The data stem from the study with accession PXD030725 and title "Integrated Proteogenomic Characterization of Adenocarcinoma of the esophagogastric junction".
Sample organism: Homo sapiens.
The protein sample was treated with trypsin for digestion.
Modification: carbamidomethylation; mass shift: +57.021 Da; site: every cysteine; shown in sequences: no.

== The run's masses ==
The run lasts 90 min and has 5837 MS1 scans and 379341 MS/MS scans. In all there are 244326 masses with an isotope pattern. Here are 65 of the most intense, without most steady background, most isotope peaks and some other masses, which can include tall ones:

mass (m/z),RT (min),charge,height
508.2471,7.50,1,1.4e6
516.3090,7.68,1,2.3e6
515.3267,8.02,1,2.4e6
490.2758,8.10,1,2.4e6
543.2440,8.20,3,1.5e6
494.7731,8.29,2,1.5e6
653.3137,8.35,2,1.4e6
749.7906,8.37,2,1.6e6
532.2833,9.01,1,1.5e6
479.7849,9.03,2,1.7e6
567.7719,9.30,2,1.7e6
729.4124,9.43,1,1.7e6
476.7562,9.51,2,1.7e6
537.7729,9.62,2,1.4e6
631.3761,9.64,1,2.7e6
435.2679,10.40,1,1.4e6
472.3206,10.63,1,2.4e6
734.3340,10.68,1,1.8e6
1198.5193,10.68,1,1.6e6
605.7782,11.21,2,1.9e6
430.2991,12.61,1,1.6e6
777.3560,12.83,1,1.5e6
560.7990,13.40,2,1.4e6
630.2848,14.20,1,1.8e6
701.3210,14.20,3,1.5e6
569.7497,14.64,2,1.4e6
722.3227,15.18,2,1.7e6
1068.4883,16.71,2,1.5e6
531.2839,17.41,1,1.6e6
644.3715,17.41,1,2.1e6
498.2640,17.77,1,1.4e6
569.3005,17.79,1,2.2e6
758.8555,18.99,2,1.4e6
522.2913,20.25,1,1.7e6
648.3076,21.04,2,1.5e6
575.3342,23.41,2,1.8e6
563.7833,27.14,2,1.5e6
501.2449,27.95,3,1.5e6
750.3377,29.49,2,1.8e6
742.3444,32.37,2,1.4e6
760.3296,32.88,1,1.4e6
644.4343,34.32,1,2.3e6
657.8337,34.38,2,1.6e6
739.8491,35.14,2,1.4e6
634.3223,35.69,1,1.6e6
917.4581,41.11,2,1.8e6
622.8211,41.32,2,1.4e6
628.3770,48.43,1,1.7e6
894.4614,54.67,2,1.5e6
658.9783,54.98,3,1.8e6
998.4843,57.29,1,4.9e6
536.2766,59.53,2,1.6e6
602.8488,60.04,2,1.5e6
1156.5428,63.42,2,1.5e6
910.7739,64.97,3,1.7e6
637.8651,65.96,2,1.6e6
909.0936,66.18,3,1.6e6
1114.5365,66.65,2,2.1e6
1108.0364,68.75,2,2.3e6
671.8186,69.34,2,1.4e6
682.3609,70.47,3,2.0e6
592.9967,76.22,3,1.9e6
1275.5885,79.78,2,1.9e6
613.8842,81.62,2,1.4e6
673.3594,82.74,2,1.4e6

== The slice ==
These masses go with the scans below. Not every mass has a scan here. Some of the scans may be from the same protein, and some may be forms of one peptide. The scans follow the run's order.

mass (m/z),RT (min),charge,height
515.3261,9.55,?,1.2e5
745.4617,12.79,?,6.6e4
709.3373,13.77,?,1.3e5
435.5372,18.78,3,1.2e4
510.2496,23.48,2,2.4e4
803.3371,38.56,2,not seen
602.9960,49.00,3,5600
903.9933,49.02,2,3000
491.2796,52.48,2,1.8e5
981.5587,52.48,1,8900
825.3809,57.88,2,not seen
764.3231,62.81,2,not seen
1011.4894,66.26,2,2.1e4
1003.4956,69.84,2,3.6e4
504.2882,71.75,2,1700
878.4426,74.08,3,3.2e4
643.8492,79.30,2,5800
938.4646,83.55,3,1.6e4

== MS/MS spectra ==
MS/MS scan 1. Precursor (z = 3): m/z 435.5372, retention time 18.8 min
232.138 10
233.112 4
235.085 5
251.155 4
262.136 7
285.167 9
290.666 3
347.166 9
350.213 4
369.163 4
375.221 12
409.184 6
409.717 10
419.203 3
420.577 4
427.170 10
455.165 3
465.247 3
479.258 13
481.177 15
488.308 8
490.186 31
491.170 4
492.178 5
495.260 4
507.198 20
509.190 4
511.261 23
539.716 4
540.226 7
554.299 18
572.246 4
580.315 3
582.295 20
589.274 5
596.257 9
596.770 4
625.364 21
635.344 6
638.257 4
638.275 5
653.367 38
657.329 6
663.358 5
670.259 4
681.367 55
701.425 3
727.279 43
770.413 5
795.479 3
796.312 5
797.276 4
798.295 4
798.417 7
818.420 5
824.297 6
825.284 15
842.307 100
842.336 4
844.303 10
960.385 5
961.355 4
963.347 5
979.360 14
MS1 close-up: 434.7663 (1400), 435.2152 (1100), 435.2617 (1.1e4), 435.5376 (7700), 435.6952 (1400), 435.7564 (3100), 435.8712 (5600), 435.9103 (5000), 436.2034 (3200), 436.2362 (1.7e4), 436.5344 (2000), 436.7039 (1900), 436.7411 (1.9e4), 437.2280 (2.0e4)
ID: IYDDYYPDLK, highly likely
Peaks accounted for:
232.138 10 unknown
233.112 4 unknown
235.085 5 unknown
251.155 4 unknown
262.136 7 unknown
285.167 9 unknown
290.666 3 unknown
347.166 9 unknown
350.213 4 unknown
369.163 4 unknown
375.221 12 y3
409.184 6 unknown
409.717 10 unknown
419.203 3 unknown
420.577 4 unknown
427.170 10 unknown
455.165 3 unknown
465.247 3 unknown
479.258 13 unknown
481.177 15 unknown
488.308 8 unknown
490.186 31 unknown
491.170 4 unknown
492.178 5 unknown
495.260 4 unknown
507.198 20 b4
509.190 4 unknown
511.261 23 unknown
539.716 4 unknown
540.226 7 unknown
554.299 18 unknown
572.246 4 unknown
580.315 3 unknown
582.295 20 unknown
589.274 5 unknown
596.257 9 y9(2+)
596.770 4 unknown
625.364 21 unknown
635.344 6 y5
638.257 4 unknown
638.275 5 unknown
653.367 38 unknown
657.329 6 unknown
663.358 5 unknown
670.259 4 b5
681.367 55 unknown
701.425 3 unknown
727.279 43 unknown
770.413 5 unknown
795.479 3 unknown
796.312 5 unknown
797.276 4 unknown
798.295 4 unknown
798.417 7 y6
818.420 5 unknown
824.297 6 unknown
825.284 15 unknown
842.307 100 unknown
842.336 4 unknown
844.303 10 unknown
960.385 5 unknown
961.355 4 unknown
963.347 5 unknown
979.360 14 unknown
Probable co-eluting peptide: RQPEAVHLLDK (3+, m/z 435.91): y2 262.136, b2 285.167, y4 488.308, b4 511.261, b5 582.295, y5 625.364, b6 681.367, b7 818.420

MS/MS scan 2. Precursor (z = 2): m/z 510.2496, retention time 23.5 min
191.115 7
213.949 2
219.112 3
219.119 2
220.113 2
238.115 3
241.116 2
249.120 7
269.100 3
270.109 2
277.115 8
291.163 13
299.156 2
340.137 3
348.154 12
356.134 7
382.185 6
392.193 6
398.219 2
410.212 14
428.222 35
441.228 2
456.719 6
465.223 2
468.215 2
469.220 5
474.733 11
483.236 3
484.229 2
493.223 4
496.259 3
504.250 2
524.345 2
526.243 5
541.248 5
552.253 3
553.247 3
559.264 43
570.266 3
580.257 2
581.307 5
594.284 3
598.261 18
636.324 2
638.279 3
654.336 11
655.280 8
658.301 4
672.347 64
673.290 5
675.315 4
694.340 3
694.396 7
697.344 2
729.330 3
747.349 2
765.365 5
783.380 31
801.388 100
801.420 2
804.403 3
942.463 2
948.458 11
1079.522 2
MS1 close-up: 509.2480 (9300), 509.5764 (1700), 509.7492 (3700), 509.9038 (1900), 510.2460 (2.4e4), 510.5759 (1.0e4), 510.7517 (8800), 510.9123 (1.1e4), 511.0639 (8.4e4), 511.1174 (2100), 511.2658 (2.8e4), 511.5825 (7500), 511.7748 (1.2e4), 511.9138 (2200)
ID: AFELMHSGK, almost certain
Peaks accounted for:
191.115 7 a2
213.949 2 unknown
219.112 3 b2
219.119 2 unknown
220.113 2 unknown
238.115 3 unknown
241.116 2 unknown
249.120 7 int FE-CO
269.100 3 unknown
270.109 2 unknown
277.115 8 int FE
291.163 13 y3
299.156 2 unknown
340.137 3 unknown
348.154 12 b3
356.134 7 unknown
382.185 6 unknown
392.193 6 y7-H2O(2+)
398.219 2 unknown
410.212 14 y4-H2O
428.222 35 y4
441.228 2 unknown
456.719 6 unknown
465.223 2 unknown
468.215 2 unknown
469.220 5 int LMHS
474.733 11 y8(2+)
483.236 3 unknown
484.229 2 unknown
493.223 4 unknown
496.259 3 unknown
504.250 2 unknown
524.345 2 unknown
526.243 5 unknown
541.248 5 y5-H2O
552.253 3 unknown
553.247 3 unknown
559.264 43 y5
570.266 3 unknown
580.257 2 unknown
581.307 5 unknown
594.284 3 unknown
598.261 18 unknown
636.324 2 unknown
638.279 3 unknown
654.336 11 y6-H2O
655.280 8 unknown
658.301 4 unknown
672.347 64 y6
673.290 5 unknown
675.315 4 unknown
694.340 3 unknown
694.396 7 unknown
697.344 2 unknown
729.330 3 b6
747.349 2 unknown
765.365 5 unknown
783.380 31 y7-H2O
801.388 100 y7
801.420 2 unknown
804.403 3 unknown
942.463 2 unknown
948.458 11 y8
1079.522 2 unknown

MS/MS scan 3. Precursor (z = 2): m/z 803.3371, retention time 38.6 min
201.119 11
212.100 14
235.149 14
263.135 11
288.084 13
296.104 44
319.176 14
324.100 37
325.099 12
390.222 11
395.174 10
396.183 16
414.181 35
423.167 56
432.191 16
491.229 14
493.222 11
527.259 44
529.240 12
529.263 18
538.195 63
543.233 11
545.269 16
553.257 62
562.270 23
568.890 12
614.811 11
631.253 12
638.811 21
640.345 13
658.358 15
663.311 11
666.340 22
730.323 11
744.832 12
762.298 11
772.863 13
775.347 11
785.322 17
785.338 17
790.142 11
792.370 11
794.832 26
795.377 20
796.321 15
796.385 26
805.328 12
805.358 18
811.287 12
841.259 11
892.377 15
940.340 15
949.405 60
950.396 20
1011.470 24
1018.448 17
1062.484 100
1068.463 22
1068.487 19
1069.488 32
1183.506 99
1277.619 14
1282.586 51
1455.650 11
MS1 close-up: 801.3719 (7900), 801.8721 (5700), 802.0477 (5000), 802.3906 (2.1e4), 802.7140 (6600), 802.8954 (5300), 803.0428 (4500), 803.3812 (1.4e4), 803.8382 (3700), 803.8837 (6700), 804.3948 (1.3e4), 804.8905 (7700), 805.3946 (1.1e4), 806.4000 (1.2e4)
ID: CYVDGSEEIGSDFK, almost certain
Peaks accounted for:
201.119 11 unknown
212.100 14 unknown
235.149 14 unknown
263.135 11 unknown
288.084 13 unknown
296.104 44 a2
319.176 14 unknown
324.100 37 b2
325.099 12 unknown
390.222 11 unknown
395.174 10 a3
396.183 16 unknown
414.181 35 unknown
423.167 56 b3
432.191 16 unknown
491.229 14 unknown
493.222 11 unknown
527.259 44 unknown
529.240 12 unknown
529.263 18 unknown
538.195 63 b4
543.233 11 unknown
545.269 16 unknown
553.257 62 y5
562.270 23 unknown
568.890 12 unknown
614.811 11 unknown
631.253 12 unknown
638.811 21 unknown
640.345 13 unknown
658.358 15 unknown
663.311 11 unknown
666.340 22 y6
730.323 11 unknown
744.832 12 unknown
762.298 11 unknown
772.863 13 unknown
775.347 11 unknown
785.322 17 unknown
785.338 17 unknown
790.142 11 unknown
792.370 11 unknown
794.832 26 p-NH3(2+)
795.377 20 y7
796.321 15 unknown
796.385 26 unknown
805.328 12 unknown
805.358 18 unknown
811.287 12 b7
841.259 11 unknown
892.377 15 unknown
940.340 15 b8
949.405 60 unknown
950.396 20 unknown
1011.470 24 y9
1018.448 17 unknown
1062.484 100 unknown
1068.463 22 unknown
1068.487 19 y10
1069.488 32 unknown
1183.506 99 y11
1277.619 14 unknown
1282.586 51 y12
1455.650 11 unknown

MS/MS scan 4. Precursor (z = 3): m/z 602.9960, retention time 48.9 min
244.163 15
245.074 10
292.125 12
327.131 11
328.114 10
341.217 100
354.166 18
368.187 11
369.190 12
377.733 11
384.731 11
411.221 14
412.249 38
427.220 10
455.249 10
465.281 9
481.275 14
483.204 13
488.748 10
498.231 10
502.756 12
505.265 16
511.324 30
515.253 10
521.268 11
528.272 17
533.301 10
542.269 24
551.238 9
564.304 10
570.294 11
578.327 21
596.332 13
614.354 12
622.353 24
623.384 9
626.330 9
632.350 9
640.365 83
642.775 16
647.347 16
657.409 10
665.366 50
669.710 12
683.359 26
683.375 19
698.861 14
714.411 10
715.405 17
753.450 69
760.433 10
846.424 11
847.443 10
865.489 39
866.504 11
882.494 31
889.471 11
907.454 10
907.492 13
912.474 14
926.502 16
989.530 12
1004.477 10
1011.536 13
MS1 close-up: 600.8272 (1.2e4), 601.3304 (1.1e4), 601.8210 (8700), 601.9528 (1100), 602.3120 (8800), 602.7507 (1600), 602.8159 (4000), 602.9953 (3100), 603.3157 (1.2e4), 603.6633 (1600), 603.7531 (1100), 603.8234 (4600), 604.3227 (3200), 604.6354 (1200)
ID: EAGKPLSIEEIEVAPPK, almost certain
Peaks accounted for:
244.163 15 y2
245.074 10 unknown
292.125 12 unknown
327.131 11 unknown
328.114 10 unknown
341.217 100 y3
354.166 18 unknown
368.187 11 b4-H2O
369.190 12 unknown
377.733 11 unknown
384.731 11 unknown
411.221 14 unknown
412.249 38 y4
427.220 10 unknown
455.249 10 unknown
465.281 9 unknown
481.275 14 unknown
483.204 13 unknown
488.748 10 unknown
498.231 10 unknown
502.756 12 unknown
505.265 16 unknown
511.324 30 y5
515.253 10 unknown
521.268 11 unknown
528.272 17 unknown
533.301 10 unknown
542.269 24 unknown
551.238 9 unknown
564.304 10 unknown
570.294 11 unknown
578.327 21 b6-H2O
596.332 13 b6
614.354 12 unknown
622.353 24 y6-H2O
623.384 9 unknown
626.330 9 unknown
632.350 9 unknown
640.365 83 y6
642.775 16 unknown
647.347 16 unknown
657.409 10 unknown
665.366 50 b7-H2O
669.710 12 unknown
683.359 26 unknown
683.375 19 b7
698.861 14 unknown
714.411 10 unknown
715.405 17 unknown
753.450 69 y7
760.433 10 unknown
846.424 11 unknown
847.443 10 unknown
865.489 39 unknown
866.504 11 unknown
882.494 31 y8
889.471 11 unknown
907.454 10 unknown
907.492 13 b9-H2O
912.474 14 unknown
926.502 16 unknown
989.530 12 unknown
1004.477 10 unknown
1011.536 13 y9

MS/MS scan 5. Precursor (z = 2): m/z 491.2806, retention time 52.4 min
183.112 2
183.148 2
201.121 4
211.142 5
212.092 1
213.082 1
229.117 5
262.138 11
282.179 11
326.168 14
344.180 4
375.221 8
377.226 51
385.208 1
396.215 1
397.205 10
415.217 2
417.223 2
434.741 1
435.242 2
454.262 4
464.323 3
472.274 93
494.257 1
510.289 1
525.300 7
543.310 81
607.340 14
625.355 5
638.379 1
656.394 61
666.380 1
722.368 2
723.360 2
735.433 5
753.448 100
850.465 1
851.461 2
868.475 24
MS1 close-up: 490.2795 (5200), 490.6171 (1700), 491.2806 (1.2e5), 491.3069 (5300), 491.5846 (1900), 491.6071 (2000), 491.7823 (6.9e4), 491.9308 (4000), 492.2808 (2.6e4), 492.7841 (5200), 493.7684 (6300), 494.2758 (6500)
ID: IDPLAPLDK, almost certain
Peaks accounted for:
183.112 2 unknown
183.148 2 int PL-CO
201.121 4 a2
211.142 5 int PL
212.092 1 unknown
213.082 1 unknown
229.117 5 b2
262.138 11 y2
282.179 11 int PLA
326.168 14 b3
344.180 4 unknown
375.221 8 y3
377.226 51 y7(2+)
385.208 1 unknown
396.215 1 unknown
397.205 10 int DPLA
415.217 2 unknown
417.223 2 unknown
434.741 1 y8(2+)
435.242 2 unknown
454.262 4 y4-H2O
464.323 3 unknown
472.274 93 y4
494.257 1 unknown
510.289 1 b5
525.300 7 y5-H2O
543.310 81 y5
607.340 14 b6
625.355 5 unknown
638.379 1 y6-H2O
656.394 61 y6
666.380 1 unknown
722.368 2 unknown
723.360 2 unknown
735.433 5 y7-H2O
753.448 100 y7
850.465 1 y8-H2O
851.461 2 unknown
868.475 24 y8

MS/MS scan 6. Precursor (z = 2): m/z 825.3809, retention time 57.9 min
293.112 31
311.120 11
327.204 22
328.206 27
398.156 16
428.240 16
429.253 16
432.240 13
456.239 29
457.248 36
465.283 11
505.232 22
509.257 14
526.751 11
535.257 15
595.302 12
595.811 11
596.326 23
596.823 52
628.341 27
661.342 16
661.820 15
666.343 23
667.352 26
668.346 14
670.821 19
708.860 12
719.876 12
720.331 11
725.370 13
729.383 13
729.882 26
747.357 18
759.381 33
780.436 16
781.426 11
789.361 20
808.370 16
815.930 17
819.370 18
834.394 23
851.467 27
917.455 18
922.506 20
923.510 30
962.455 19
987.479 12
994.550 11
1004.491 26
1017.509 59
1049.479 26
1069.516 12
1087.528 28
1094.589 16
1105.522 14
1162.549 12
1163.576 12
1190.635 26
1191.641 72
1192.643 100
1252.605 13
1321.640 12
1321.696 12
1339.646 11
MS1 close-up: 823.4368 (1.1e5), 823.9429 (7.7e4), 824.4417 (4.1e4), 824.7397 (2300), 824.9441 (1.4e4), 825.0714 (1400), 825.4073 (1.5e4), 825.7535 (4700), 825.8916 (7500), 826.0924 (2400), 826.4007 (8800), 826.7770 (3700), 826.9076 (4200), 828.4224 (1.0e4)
ID: TILHYMGTSTFSEY, almost certain
Peaks accounted for:
293.112 31 y2-H2O
311.120 11 y2
327.204 22 unknown
328.206 27 unknown
398.156 16 y3
428.240 16 unknown
429.253 16 unknown
432.240 13 unknown
456.239 29 unknown
457.248 36 unknown
465.283 11 b4
505.232 22 unknown
509.257 14 unknown
526.751 11 unknown
535.257 15 unknown
595.302 12 unknown
595.811 11 unknown
596.326 23 unknown
596.823 52 unknown
628.341 27 b5
661.342 16 unknown
661.820 15 unknown
666.343 23 unknown
667.352 26 unknown
668.346 14 unknown
670.821 19 unknown
708.860 12 unknown
719.876 12 unknown
720.331 11 unknown
725.370 13 unknown
729.383 13 unknown
729.882 26 unknown
747.357 18 unknown
759.381 33 b6
780.436 16 unknown
781.426 11 unknown
789.361 20 unknown
808.370 16 unknown
815.930 17 unknown
819.370 18 unknown
834.394 23 unknown
851.467 27 unknown
917.455 18 b8
922.506 20 unknown
923.510 30 unknown
962.455 19 unknown
987.479 12 unknown
994.550 11 unknown
1004.491 26 b9
1017.509 59 unknown
1049.479 26 unknown
1069.516 12 unknown
1087.528 28 b10-H2O
1094.589 16 unknown
1105.522 14 b10
1162.549 12 unknown
1163.576 12 unknown
1190.635 26 unknown
1191.641 72 unknown
1192.643 100 unknown
1252.605 13 b11
1321.640 12 b12-H2O
1321.696 12 unknown
1339.646 11 b12

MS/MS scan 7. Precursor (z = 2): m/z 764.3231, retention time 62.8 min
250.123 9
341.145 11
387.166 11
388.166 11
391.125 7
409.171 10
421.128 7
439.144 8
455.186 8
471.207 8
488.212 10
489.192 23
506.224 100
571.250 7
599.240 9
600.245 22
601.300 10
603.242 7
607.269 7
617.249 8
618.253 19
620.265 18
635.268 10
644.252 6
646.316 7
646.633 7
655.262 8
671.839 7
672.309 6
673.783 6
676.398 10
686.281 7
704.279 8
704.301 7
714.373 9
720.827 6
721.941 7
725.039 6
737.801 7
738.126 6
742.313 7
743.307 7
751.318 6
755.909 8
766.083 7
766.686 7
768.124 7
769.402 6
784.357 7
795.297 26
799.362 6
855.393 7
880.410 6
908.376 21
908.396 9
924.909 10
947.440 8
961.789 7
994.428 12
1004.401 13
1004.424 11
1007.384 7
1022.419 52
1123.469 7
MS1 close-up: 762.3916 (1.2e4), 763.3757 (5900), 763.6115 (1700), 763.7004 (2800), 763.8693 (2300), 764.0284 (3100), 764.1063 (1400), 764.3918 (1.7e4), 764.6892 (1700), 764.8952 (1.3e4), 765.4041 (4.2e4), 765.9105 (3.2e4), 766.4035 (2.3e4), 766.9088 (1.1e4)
ID: EFGATECINPQDF, almost certain
Peaks accounted for:
250.123 9 unknown
341.145 11 int PQD
387.166 11 b4-H2O
388.166 11 int CIN
391.125 7 int TEC
409.171 10 y3
421.128 7 unknown
439.144 8 unknown
455.186 8 int NPQD
471.207 8 unknown
488.212 10 b5-H2O
489.192 23 y4-NH3
506.224 100 b5
571.250 7 unknown
599.240 9 unknown
600.245 22 unknown
601.300 10 unknown
603.242 7 y5-NH3
607.269 7 a6
617.249 8 b6-H2O
618.253 19 unknown
620.265 18 y5
635.268 10 b6
644.252 6 unknown
646.316 7 unknown
646.633 7 unknown
655.262 8 unknown
671.839 7 unknown
672.309 6 unknown
673.783 6 unknown
676.398 10 unknown
686.281 7 unknown
704.279 8 unknown
704.301 7 unknown
714.373 9 unknown
720.827 6 unknown
721.941 7 unknown
725.039 6 unknown
737.801 7 unknown
738.126 6 unknown
742.313 7 unknown
743.307 7 unknown
751.318 6 unknown
755.909 8 unknown
766.083 7 unknown
766.686 7 unknown
768.124 7 unknown
769.402 6 unknown
784.357 7 unknown
795.297 26 b7
799.362 6 unknown
855.393 7 unknown
880.410 6 unknown
908.376 21 b8
908.396 9 unknown
924.909 10 unknown
947.440 8 unknown
961.789 7 unknown
994.428 12 a9
1004.401 13 unknown
1004.424 11 b9-H2O
1007.384 7 unknown
1022.419 52 b9
1123.469 7 y9

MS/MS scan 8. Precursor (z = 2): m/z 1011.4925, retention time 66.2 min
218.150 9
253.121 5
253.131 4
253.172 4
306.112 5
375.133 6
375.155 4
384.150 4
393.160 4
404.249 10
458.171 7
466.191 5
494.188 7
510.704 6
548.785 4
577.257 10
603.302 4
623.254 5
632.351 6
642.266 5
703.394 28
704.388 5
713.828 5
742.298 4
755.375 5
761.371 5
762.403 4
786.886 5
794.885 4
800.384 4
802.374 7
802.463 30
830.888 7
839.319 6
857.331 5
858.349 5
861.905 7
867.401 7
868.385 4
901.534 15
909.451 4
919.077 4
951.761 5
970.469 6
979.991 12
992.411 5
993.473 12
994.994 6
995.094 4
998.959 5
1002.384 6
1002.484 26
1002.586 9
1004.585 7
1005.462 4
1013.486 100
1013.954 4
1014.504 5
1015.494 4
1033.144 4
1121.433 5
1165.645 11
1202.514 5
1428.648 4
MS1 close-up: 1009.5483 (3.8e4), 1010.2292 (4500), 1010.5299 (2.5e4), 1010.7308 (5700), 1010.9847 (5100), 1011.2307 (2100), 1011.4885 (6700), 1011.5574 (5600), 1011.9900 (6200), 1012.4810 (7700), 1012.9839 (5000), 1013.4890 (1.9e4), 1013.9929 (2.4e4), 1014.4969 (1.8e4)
ID: M(ox)GTSTFSEYTVVADISVAK, almost certain
Peaks accounted for:
218.150 9 y2
253.121 5 unknown
253.131 4 unknown
253.172 4 unknown
306.112 5 b3
375.133 6 b4-H2O
375.155 4 unknown
384.150 4 unknown
393.160 4 unknown
404.249 10 y4
458.171 7 unknown
466.191 5 a5
494.188 7 b5
510.704 6 unknown
548.785 4 unknown
577.257 10 b6-CH4SO
603.302 4 unknown
623.254 5 b6-H2O
632.351 6 y6
642.266 5 unknown
703.394 28 y7
704.388 5 unknown
713.828 5 unknown
742.298 4 unknown
755.375 5 unknown
761.371 5 unknown
762.403 4 unknown
786.886 5 unknown
794.885 4 unknown
800.384 4 unknown
802.374 7 unknown
802.463 30 y8
830.888 7 unknown
839.319 6 b8-H2O
857.331 5 b8
858.349 5 unknown
861.905 7 unknown
867.401 7 unknown
868.385 4 unknown
901.534 15 y9
909.451 4 y17(2+)
919.077 4 unknown
951.761 5 unknown
970.469 6 unknown
979.991 12 unknown
992.411 5 unknown
993.473 12 unknown
994.994 6 unknown
995.094 4 unknown
998.959 5 unknown
1002.384 6 b9-H2O
1002.484 26 p-H2O(2+)
1002.586 9 y10
1004.585 7 unknown
1005.462 4 unknown
1013.486 100 unknown
1013.954 4 unknown
1014.504 5 unknown
1015.494 4 unknown
1033.144 4 unknown
1121.433 5 b10
1165.645 11 y11
1202.514 5 b11-H2O
1428.648 4 unknown

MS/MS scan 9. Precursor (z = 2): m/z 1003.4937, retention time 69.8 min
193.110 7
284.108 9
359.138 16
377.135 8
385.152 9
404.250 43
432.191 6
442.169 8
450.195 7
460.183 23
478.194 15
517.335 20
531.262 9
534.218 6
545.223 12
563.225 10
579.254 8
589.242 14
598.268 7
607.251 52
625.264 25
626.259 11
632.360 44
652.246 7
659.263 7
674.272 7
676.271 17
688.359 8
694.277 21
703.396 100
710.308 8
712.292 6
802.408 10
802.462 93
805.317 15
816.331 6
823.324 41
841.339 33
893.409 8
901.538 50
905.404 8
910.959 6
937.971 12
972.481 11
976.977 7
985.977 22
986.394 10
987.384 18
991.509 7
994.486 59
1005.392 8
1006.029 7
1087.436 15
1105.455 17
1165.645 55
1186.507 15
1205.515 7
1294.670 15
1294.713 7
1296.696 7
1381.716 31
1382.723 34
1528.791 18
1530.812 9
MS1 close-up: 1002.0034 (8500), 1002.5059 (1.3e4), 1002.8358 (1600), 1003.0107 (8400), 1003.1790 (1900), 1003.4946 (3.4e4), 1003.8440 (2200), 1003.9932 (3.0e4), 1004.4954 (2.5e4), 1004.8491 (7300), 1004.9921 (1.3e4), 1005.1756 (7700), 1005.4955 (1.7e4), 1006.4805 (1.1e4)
Against scan 8, the neutral mass is about 16.00 Da lighter. Recurring here: scan 8's y4, y6, y7, y8, y9 and y11. Shifted by that mass: scan 8's b5 to 478.194, b8 to 841.339, b10 to 1105.455.
ID: MGTSTFSEYTVVADISVAK, almost certain
Peaks accounted for:
193.110 7 unknown
284.108 9 unknown
359.138 16 b4-H2O
377.135 8 unknown
385.152 9 unknown
404.250 43 y4
432.191 6 unknown
442.169 8 unknown
450.195 7 unknown
460.183 23 b5-H2O
478.194 15 b5
517.335 20 y5
531.262 9 unknown
534.218 6 unknown
545.223 12 unknown
563.225 10 unknown
579.254 8 unknown
589.242 14 unknown
598.268 7 unknown
607.251 52 b6-H2O
625.264 25 b6
626.259 11 unknown
632.360 44 y6
652.246 7 unknown
659.263 7 unknown
674.272 7 unknown
676.271 17 unknown
688.359 8 unknown
694.277 21 b7-H2O
703.396 100 y7
710.308 8 unknown
712.292 6 b7
802.408 10 unknown
802.462 93 y8
805.317 15 unknown
816.331 6 unknown
823.324 41 b8-H2O
841.339 33 b8
893.409 8 unknown
901.538 50 y9
905.404 8 unknown
910.959 6 unknown
937.971 12 y18(2+)
972.481 11 unknown
976.977 7 unknown
985.977 22 unknown
986.394 10 b9-H2O
987.384 18 unknown
991.509 7 unknown
994.486 59 p-H2O(2+)
1005.392 8 unknown
1006.029 7 unknown
1087.436 15 b10-H2O
1105.455 17 b10
1165.645 55 y11
1186.507 15 b11-H2O
1205.515 7 unknown
1294.670 15 y12
1294.713 7 unknown
1296.696 7 unknown
1381.716 31 y13
1382.723 34 y13 13C
1528.791 18 y14
1530.812 9 unknown

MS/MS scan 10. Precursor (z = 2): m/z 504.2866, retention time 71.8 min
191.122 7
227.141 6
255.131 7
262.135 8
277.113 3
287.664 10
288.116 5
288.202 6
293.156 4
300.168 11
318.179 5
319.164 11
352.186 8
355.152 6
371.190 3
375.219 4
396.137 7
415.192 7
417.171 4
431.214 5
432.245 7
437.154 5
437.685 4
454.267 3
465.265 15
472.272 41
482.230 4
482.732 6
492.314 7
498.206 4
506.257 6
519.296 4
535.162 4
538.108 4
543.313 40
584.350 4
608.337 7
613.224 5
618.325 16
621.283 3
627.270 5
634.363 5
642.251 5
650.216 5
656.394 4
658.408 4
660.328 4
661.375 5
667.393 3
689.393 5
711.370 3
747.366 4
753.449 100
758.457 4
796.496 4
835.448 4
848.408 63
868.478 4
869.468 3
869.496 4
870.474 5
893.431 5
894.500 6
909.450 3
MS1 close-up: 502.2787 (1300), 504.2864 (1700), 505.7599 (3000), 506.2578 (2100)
Relative to scan 5, this peptide measures about 26.01 Da heavier. The peaks in common include that scan's y2, y3, y4, y5, y6, y7 and y8. Moved by the same mass: that scan's b2 to 255.131, b3 to 352.186.
ID: (+26)-IDPLAPLDK, highly likely
Peaks accounted for:
191.122 7 unknown
227.141 6 a2
255.131 7 b2
262.135 8 y2
277.113 3 unknown
287.664 10 unknown
288.116 5 unknown
288.202 6 unknown
293.156 4 unknown
300.168 11 unknown
318.179 5 unknown
319.164 11 unknown
352.186 8 b3
355.152 6 unknown
371.190 3 unknown
375.219 4 y3
396.137 7 unknown
415.192 7 unknown
417.171 4 unknown
431.214 5 unknown
432.245 7 unknown
437.154 5 unknown
437.685 4 unknown
454.267 3 y4-H2O
465.265 15 b4
472.272 41 y4
482.230 4 unknown
482.732 6 unknown
492.314 7 int PLAPL
498.206 4 unknown
506.257 6 unknown
519.296 4 unknown
535.162 4 unknown
538.108 4 unknown
543.313 40 y5
584.350 4 unknown
608.337 7 unknown
613.224 5 unknown
618.325 16 unknown
621.283 3 unknown
627.270 5 unknown
634.363 5 unknown
642.251 5 unknown
650.216 5 unknown
656.394 4 y6
658.408 4 unknown
660.328 4 unknown
661.375 5 unknown
667.393 3 unknown
689.393 5 unknown
711.370 3 unknown
747.366 4 unknown
753.449 100 y7
758.457 4 unknown
796.496 4 unknown
835.448 4 unknown
848.408 63 unknown
868.478 4 y8
869.468 3 unknown
869.496 4 unknown
870.474 5 unknown
893.431 5 unknown
894.500 6 unknown
909.450 3 unknown

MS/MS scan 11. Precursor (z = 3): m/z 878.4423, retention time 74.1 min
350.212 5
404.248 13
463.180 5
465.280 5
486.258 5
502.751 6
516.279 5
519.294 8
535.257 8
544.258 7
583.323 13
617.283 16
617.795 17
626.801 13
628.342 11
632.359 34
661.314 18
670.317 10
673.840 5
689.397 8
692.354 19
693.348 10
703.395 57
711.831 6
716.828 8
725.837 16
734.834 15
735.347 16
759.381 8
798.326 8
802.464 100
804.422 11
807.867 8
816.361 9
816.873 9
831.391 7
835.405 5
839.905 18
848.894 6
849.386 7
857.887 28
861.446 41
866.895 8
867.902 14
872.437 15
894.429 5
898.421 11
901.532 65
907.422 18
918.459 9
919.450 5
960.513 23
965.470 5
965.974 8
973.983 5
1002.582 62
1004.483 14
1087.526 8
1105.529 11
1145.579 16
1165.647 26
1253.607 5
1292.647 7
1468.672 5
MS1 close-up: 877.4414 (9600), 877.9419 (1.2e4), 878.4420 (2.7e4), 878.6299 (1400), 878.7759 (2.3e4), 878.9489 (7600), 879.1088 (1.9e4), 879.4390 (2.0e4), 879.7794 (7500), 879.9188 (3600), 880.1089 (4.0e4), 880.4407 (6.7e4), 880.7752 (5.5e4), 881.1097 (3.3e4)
Against scan 9, this peptide measures about 627.33 Da heavier. Shared peaks include scan 9's y4, y6, y7, y8, y9 and y11. Shifted by that mass: scan 9's b5 to 1105.529 (b10 here), b8 to 1468.672 (b13 here).
ID: TILHYMGTSTFSEYTVVADISVAK, almost certain
Peaks accounted for:
350.212 5 unknown
404.248 13 y4
463.180 5 unknown
465.280 5 b4
486.258 5 unknown
502.751 6 unknown
516.279 5 unknown
519.294 8 unknown
535.257 8 unknown
544.258 7 b10-H2O(2+)
583.323 13 y11(2+)
617.283 16 unknown
617.795 17 b11-H2O(2+)
626.801 13 b11(2+)
628.342 11 b5
632.359 34 y6
661.314 18 b12-H2O(2+)
670.317 10 b12(2+)
673.840 5 unknown
689.397 8 unknown
692.354 19 unknown
693.348 10 unknown
703.395 57 y7
711.831 6 unknown
716.828 8 unknown
725.837 16 b13-H2O(2+)
734.834 15 b13(2+)
735.347 16 unknown
759.381 8 b6
798.326 8 unknown
802.464 100 y8
804.422 11 unknown
807.867 8 unknown
816.361 9 unknown
816.873 9 unknown
831.391 7 unknown
835.405 5 unknown
839.905 18 unknown
848.894 6 unknown
849.386 7 unknown
857.887 28 b15-H2O(2+)
861.446 41 unknown
866.895 8 b15(2+)
867.902 14 unknown
872.437 15 p-H2O(3+)
894.429 5 unknown
898.421 11 unknown
901.532 65 y9
907.422 18 b16-H2O(2+)
918.459 9 unknown
919.450 5 unknown
960.513 23 unknown
965.470 5 unknown
965.974 8 unknown
973.983 5 unknown
1002.582 62 y10
1004.483 14 b9
1087.526 8 b10-H2O
1105.529 11 b10
1145.579 16 unknown
1165.647 26 y11
1253.607 5 unknown
1292.647 7 unknown
1468.672 5 b13

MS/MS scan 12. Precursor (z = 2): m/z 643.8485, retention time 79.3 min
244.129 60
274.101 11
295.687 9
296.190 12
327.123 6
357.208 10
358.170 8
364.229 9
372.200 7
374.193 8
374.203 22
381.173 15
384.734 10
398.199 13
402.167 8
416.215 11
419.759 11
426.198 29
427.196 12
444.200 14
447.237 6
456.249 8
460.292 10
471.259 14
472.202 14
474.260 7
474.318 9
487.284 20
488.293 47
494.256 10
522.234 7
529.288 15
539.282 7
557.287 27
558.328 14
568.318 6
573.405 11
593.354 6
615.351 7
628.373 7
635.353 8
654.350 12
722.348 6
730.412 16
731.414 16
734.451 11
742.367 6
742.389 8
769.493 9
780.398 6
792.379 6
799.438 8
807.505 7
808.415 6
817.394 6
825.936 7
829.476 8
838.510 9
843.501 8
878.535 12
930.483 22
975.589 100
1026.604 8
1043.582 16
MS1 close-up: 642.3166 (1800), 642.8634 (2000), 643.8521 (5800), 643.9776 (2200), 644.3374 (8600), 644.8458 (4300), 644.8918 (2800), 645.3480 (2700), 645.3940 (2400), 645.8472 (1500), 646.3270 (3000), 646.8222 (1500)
ID: AGDTVIPLYIPQ, more likely than not
Peaks accounted for:
244.129 60 y2
274.101 11 int GDT
295.687 9 unknown
296.190 12 unknown
327.123 6 unknown
357.208 10 y3
358.170 8 unknown
364.229 9 unknown
372.200 7 unknown
374.193 8 unknown
374.203 22 int PLY
381.173 15 unknown
384.734 10 unknown
398.199 13 unknown
402.167 8 unknown
416.215 11 a5
419.759 11 unknown
426.198 29 b5-H2O
427.196 12 unknown
444.200 14 b5
447.237 6 unknown
456.249 8 unknown
460.292 10 unknown
471.259 14 unknown
472.202 14 unknown
474.260 7 unknown
474.318 9 unknown
487.284 20 unknown
488.293 47 unknown
494.256 10 unknown
522.234 7 unknown
529.288 15 unknown
539.282 7 b6-H2O
557.287 27 b6
558.328 14 unknown
568.318 6 unknown
573.405 11 unknown
593.354 6 unknown
615.351 7 unknown
628.373 7 unknown
635.353 8 unknown
654.350 12 b7
722.348 6 unknown
730.412 16 y6
731.414 16 unknown
734.451 11 unknown
742.367 6 unknown
742.389 8 unknown
769.493 9 unknown
780.398 6 unknown
792.379 6 unknown
799.438 8 unknown
807.505 7 unknown
808.415 6 unknown
817.394 6 unknown
825.936 7 unknown
829.476 8 unknown
838.510 9 unknown
843.501 8 y7
878.535 12 unknown
930.483 22 b9
975.589 100 unknown
1026.604 8 y9-NH3
1043.582 16 b10

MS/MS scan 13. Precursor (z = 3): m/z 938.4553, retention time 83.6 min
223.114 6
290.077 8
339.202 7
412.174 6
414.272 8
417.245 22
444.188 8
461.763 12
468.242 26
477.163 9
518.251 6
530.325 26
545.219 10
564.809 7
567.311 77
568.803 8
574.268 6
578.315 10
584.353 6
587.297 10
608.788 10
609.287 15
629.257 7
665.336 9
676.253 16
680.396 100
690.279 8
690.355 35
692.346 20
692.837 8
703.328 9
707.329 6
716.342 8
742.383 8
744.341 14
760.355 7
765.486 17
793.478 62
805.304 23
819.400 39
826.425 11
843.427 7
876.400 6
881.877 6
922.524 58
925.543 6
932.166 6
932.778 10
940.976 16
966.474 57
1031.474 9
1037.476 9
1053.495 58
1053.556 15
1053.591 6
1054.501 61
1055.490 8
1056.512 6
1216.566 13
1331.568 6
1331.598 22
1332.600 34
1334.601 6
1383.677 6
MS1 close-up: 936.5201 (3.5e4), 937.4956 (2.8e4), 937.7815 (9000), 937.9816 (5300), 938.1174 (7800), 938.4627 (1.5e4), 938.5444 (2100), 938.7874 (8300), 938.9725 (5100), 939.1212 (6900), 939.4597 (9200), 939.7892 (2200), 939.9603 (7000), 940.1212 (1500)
ID: PIQEVLIEMTDGGVDYSFECIGNVK, almost certain
Peaks accounted for:
223.114 6 unknown
290.077 8 unknown
339.202 7 b3
412.174 6 unknown
414.272 8 unknown
417.245 22 y4
444.188 8 unknown
461.763 12 unknown
468.242 26 b4
477.163 9 int EMTD
518.251 6 y9-H2O(2+)
530.325 26 y5
545.219 10 unknown
564.809 7 unknown
567.311 77 b5
568.803 8 unknown
574.268 6 unknown
578.315 10 unknown
584.353 6 unknown
587.297 10 unknown
608.788 10 y10(2+)
609.287 15 y10(2+) 13C
629.257 7 unknown
665.336 9 unknown
676.253 16 unknown
680.396 100 b6
690.279 8 unknown
690.355 35 y6
692.346 20 unknown
692.837 8 unknown
703.328 9 unknown
707.329 6 y12-NH3(2+)
716.342 8 unknown
742.383 8 unknown
744.341 14 y13(2+)
760.355 7 unknown
765.486 17 a7
793.478 62 b7
805.304 23 unknown
819.400 39 y7
826.425 11 unknown
843.427 7 unknown
876.400 6 unknown
881.877 6 unknown
922.524 58 b8
925.543 6 unknown
932.166 6 unknown
932.778 10 p-NH3(3+)
940.976 16 unknown
966.474 57 y8
1031.474 9 unknown
1037.476 9 unknown
1053.495 58 y9
1053.556 15 b9
1053.591 6 unknown
1054.501 61 y9 13C
1055.490 8 unknown
1056.512 6 unknown
1216.566 13 y10
1331.568 6 unknown
1331.598 22 y11
1332.600 34 y11 13C
1334.601 6 unknown
1383.677 6 b13

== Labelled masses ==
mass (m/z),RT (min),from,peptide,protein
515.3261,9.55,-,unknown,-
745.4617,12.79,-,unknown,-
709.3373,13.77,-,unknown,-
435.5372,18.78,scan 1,IYDDYYPDLK,CXADR
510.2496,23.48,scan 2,AFELMHSGK,ADH5
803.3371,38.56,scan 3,CYVDGSEEIGSDFK,CXADR
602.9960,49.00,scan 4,EAGKPLSIEEIEVAPPK,ADH5
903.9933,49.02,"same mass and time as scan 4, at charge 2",EAGKPLSIEEIEVAPPK,ADH5
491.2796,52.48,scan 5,IDPLAPLDK,ADH5
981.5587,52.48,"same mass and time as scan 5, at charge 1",IDPLAPLDK,ADH5
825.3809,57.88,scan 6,TILHYMGTSTFSEY,ADH5
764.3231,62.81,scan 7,EFGATECINPQDF,ADH5
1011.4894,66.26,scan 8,M(ox)GTSTFSEYTVVADISVAK,ADH5
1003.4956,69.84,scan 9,MGTSTFSEYTVVADISVAK,ADH5
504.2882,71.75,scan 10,(+26)-IDPLAPLDK,ADH5
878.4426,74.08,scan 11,TILHYMGTSTFSEYTVVADISVAK,ADH5
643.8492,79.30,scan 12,AGDTVIPLYIPQ (uncertain),"ADH5, if the peptide is right"
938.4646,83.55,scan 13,PIQEVLIEMTDGGVDYSFECIGNVK,ADH5

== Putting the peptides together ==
- Scans 1 and 3: 2 peptides of Coxsackievirus and adenovirus receptor (CXADR, P78310). These scans cover residues 79-88 and 146-159 of its 365 residues.
- Scans 2, 4, 5, 6, 7, 8, 9, 10, 11 and 13: 8 peptides of Alcohol dehydrogenase class-3 (ADH5, P11766). These scans cover residues 15-31, 136-168, 234-246, 249-273 and 358-366 of its 374 residues. Scan 12 may belong here too.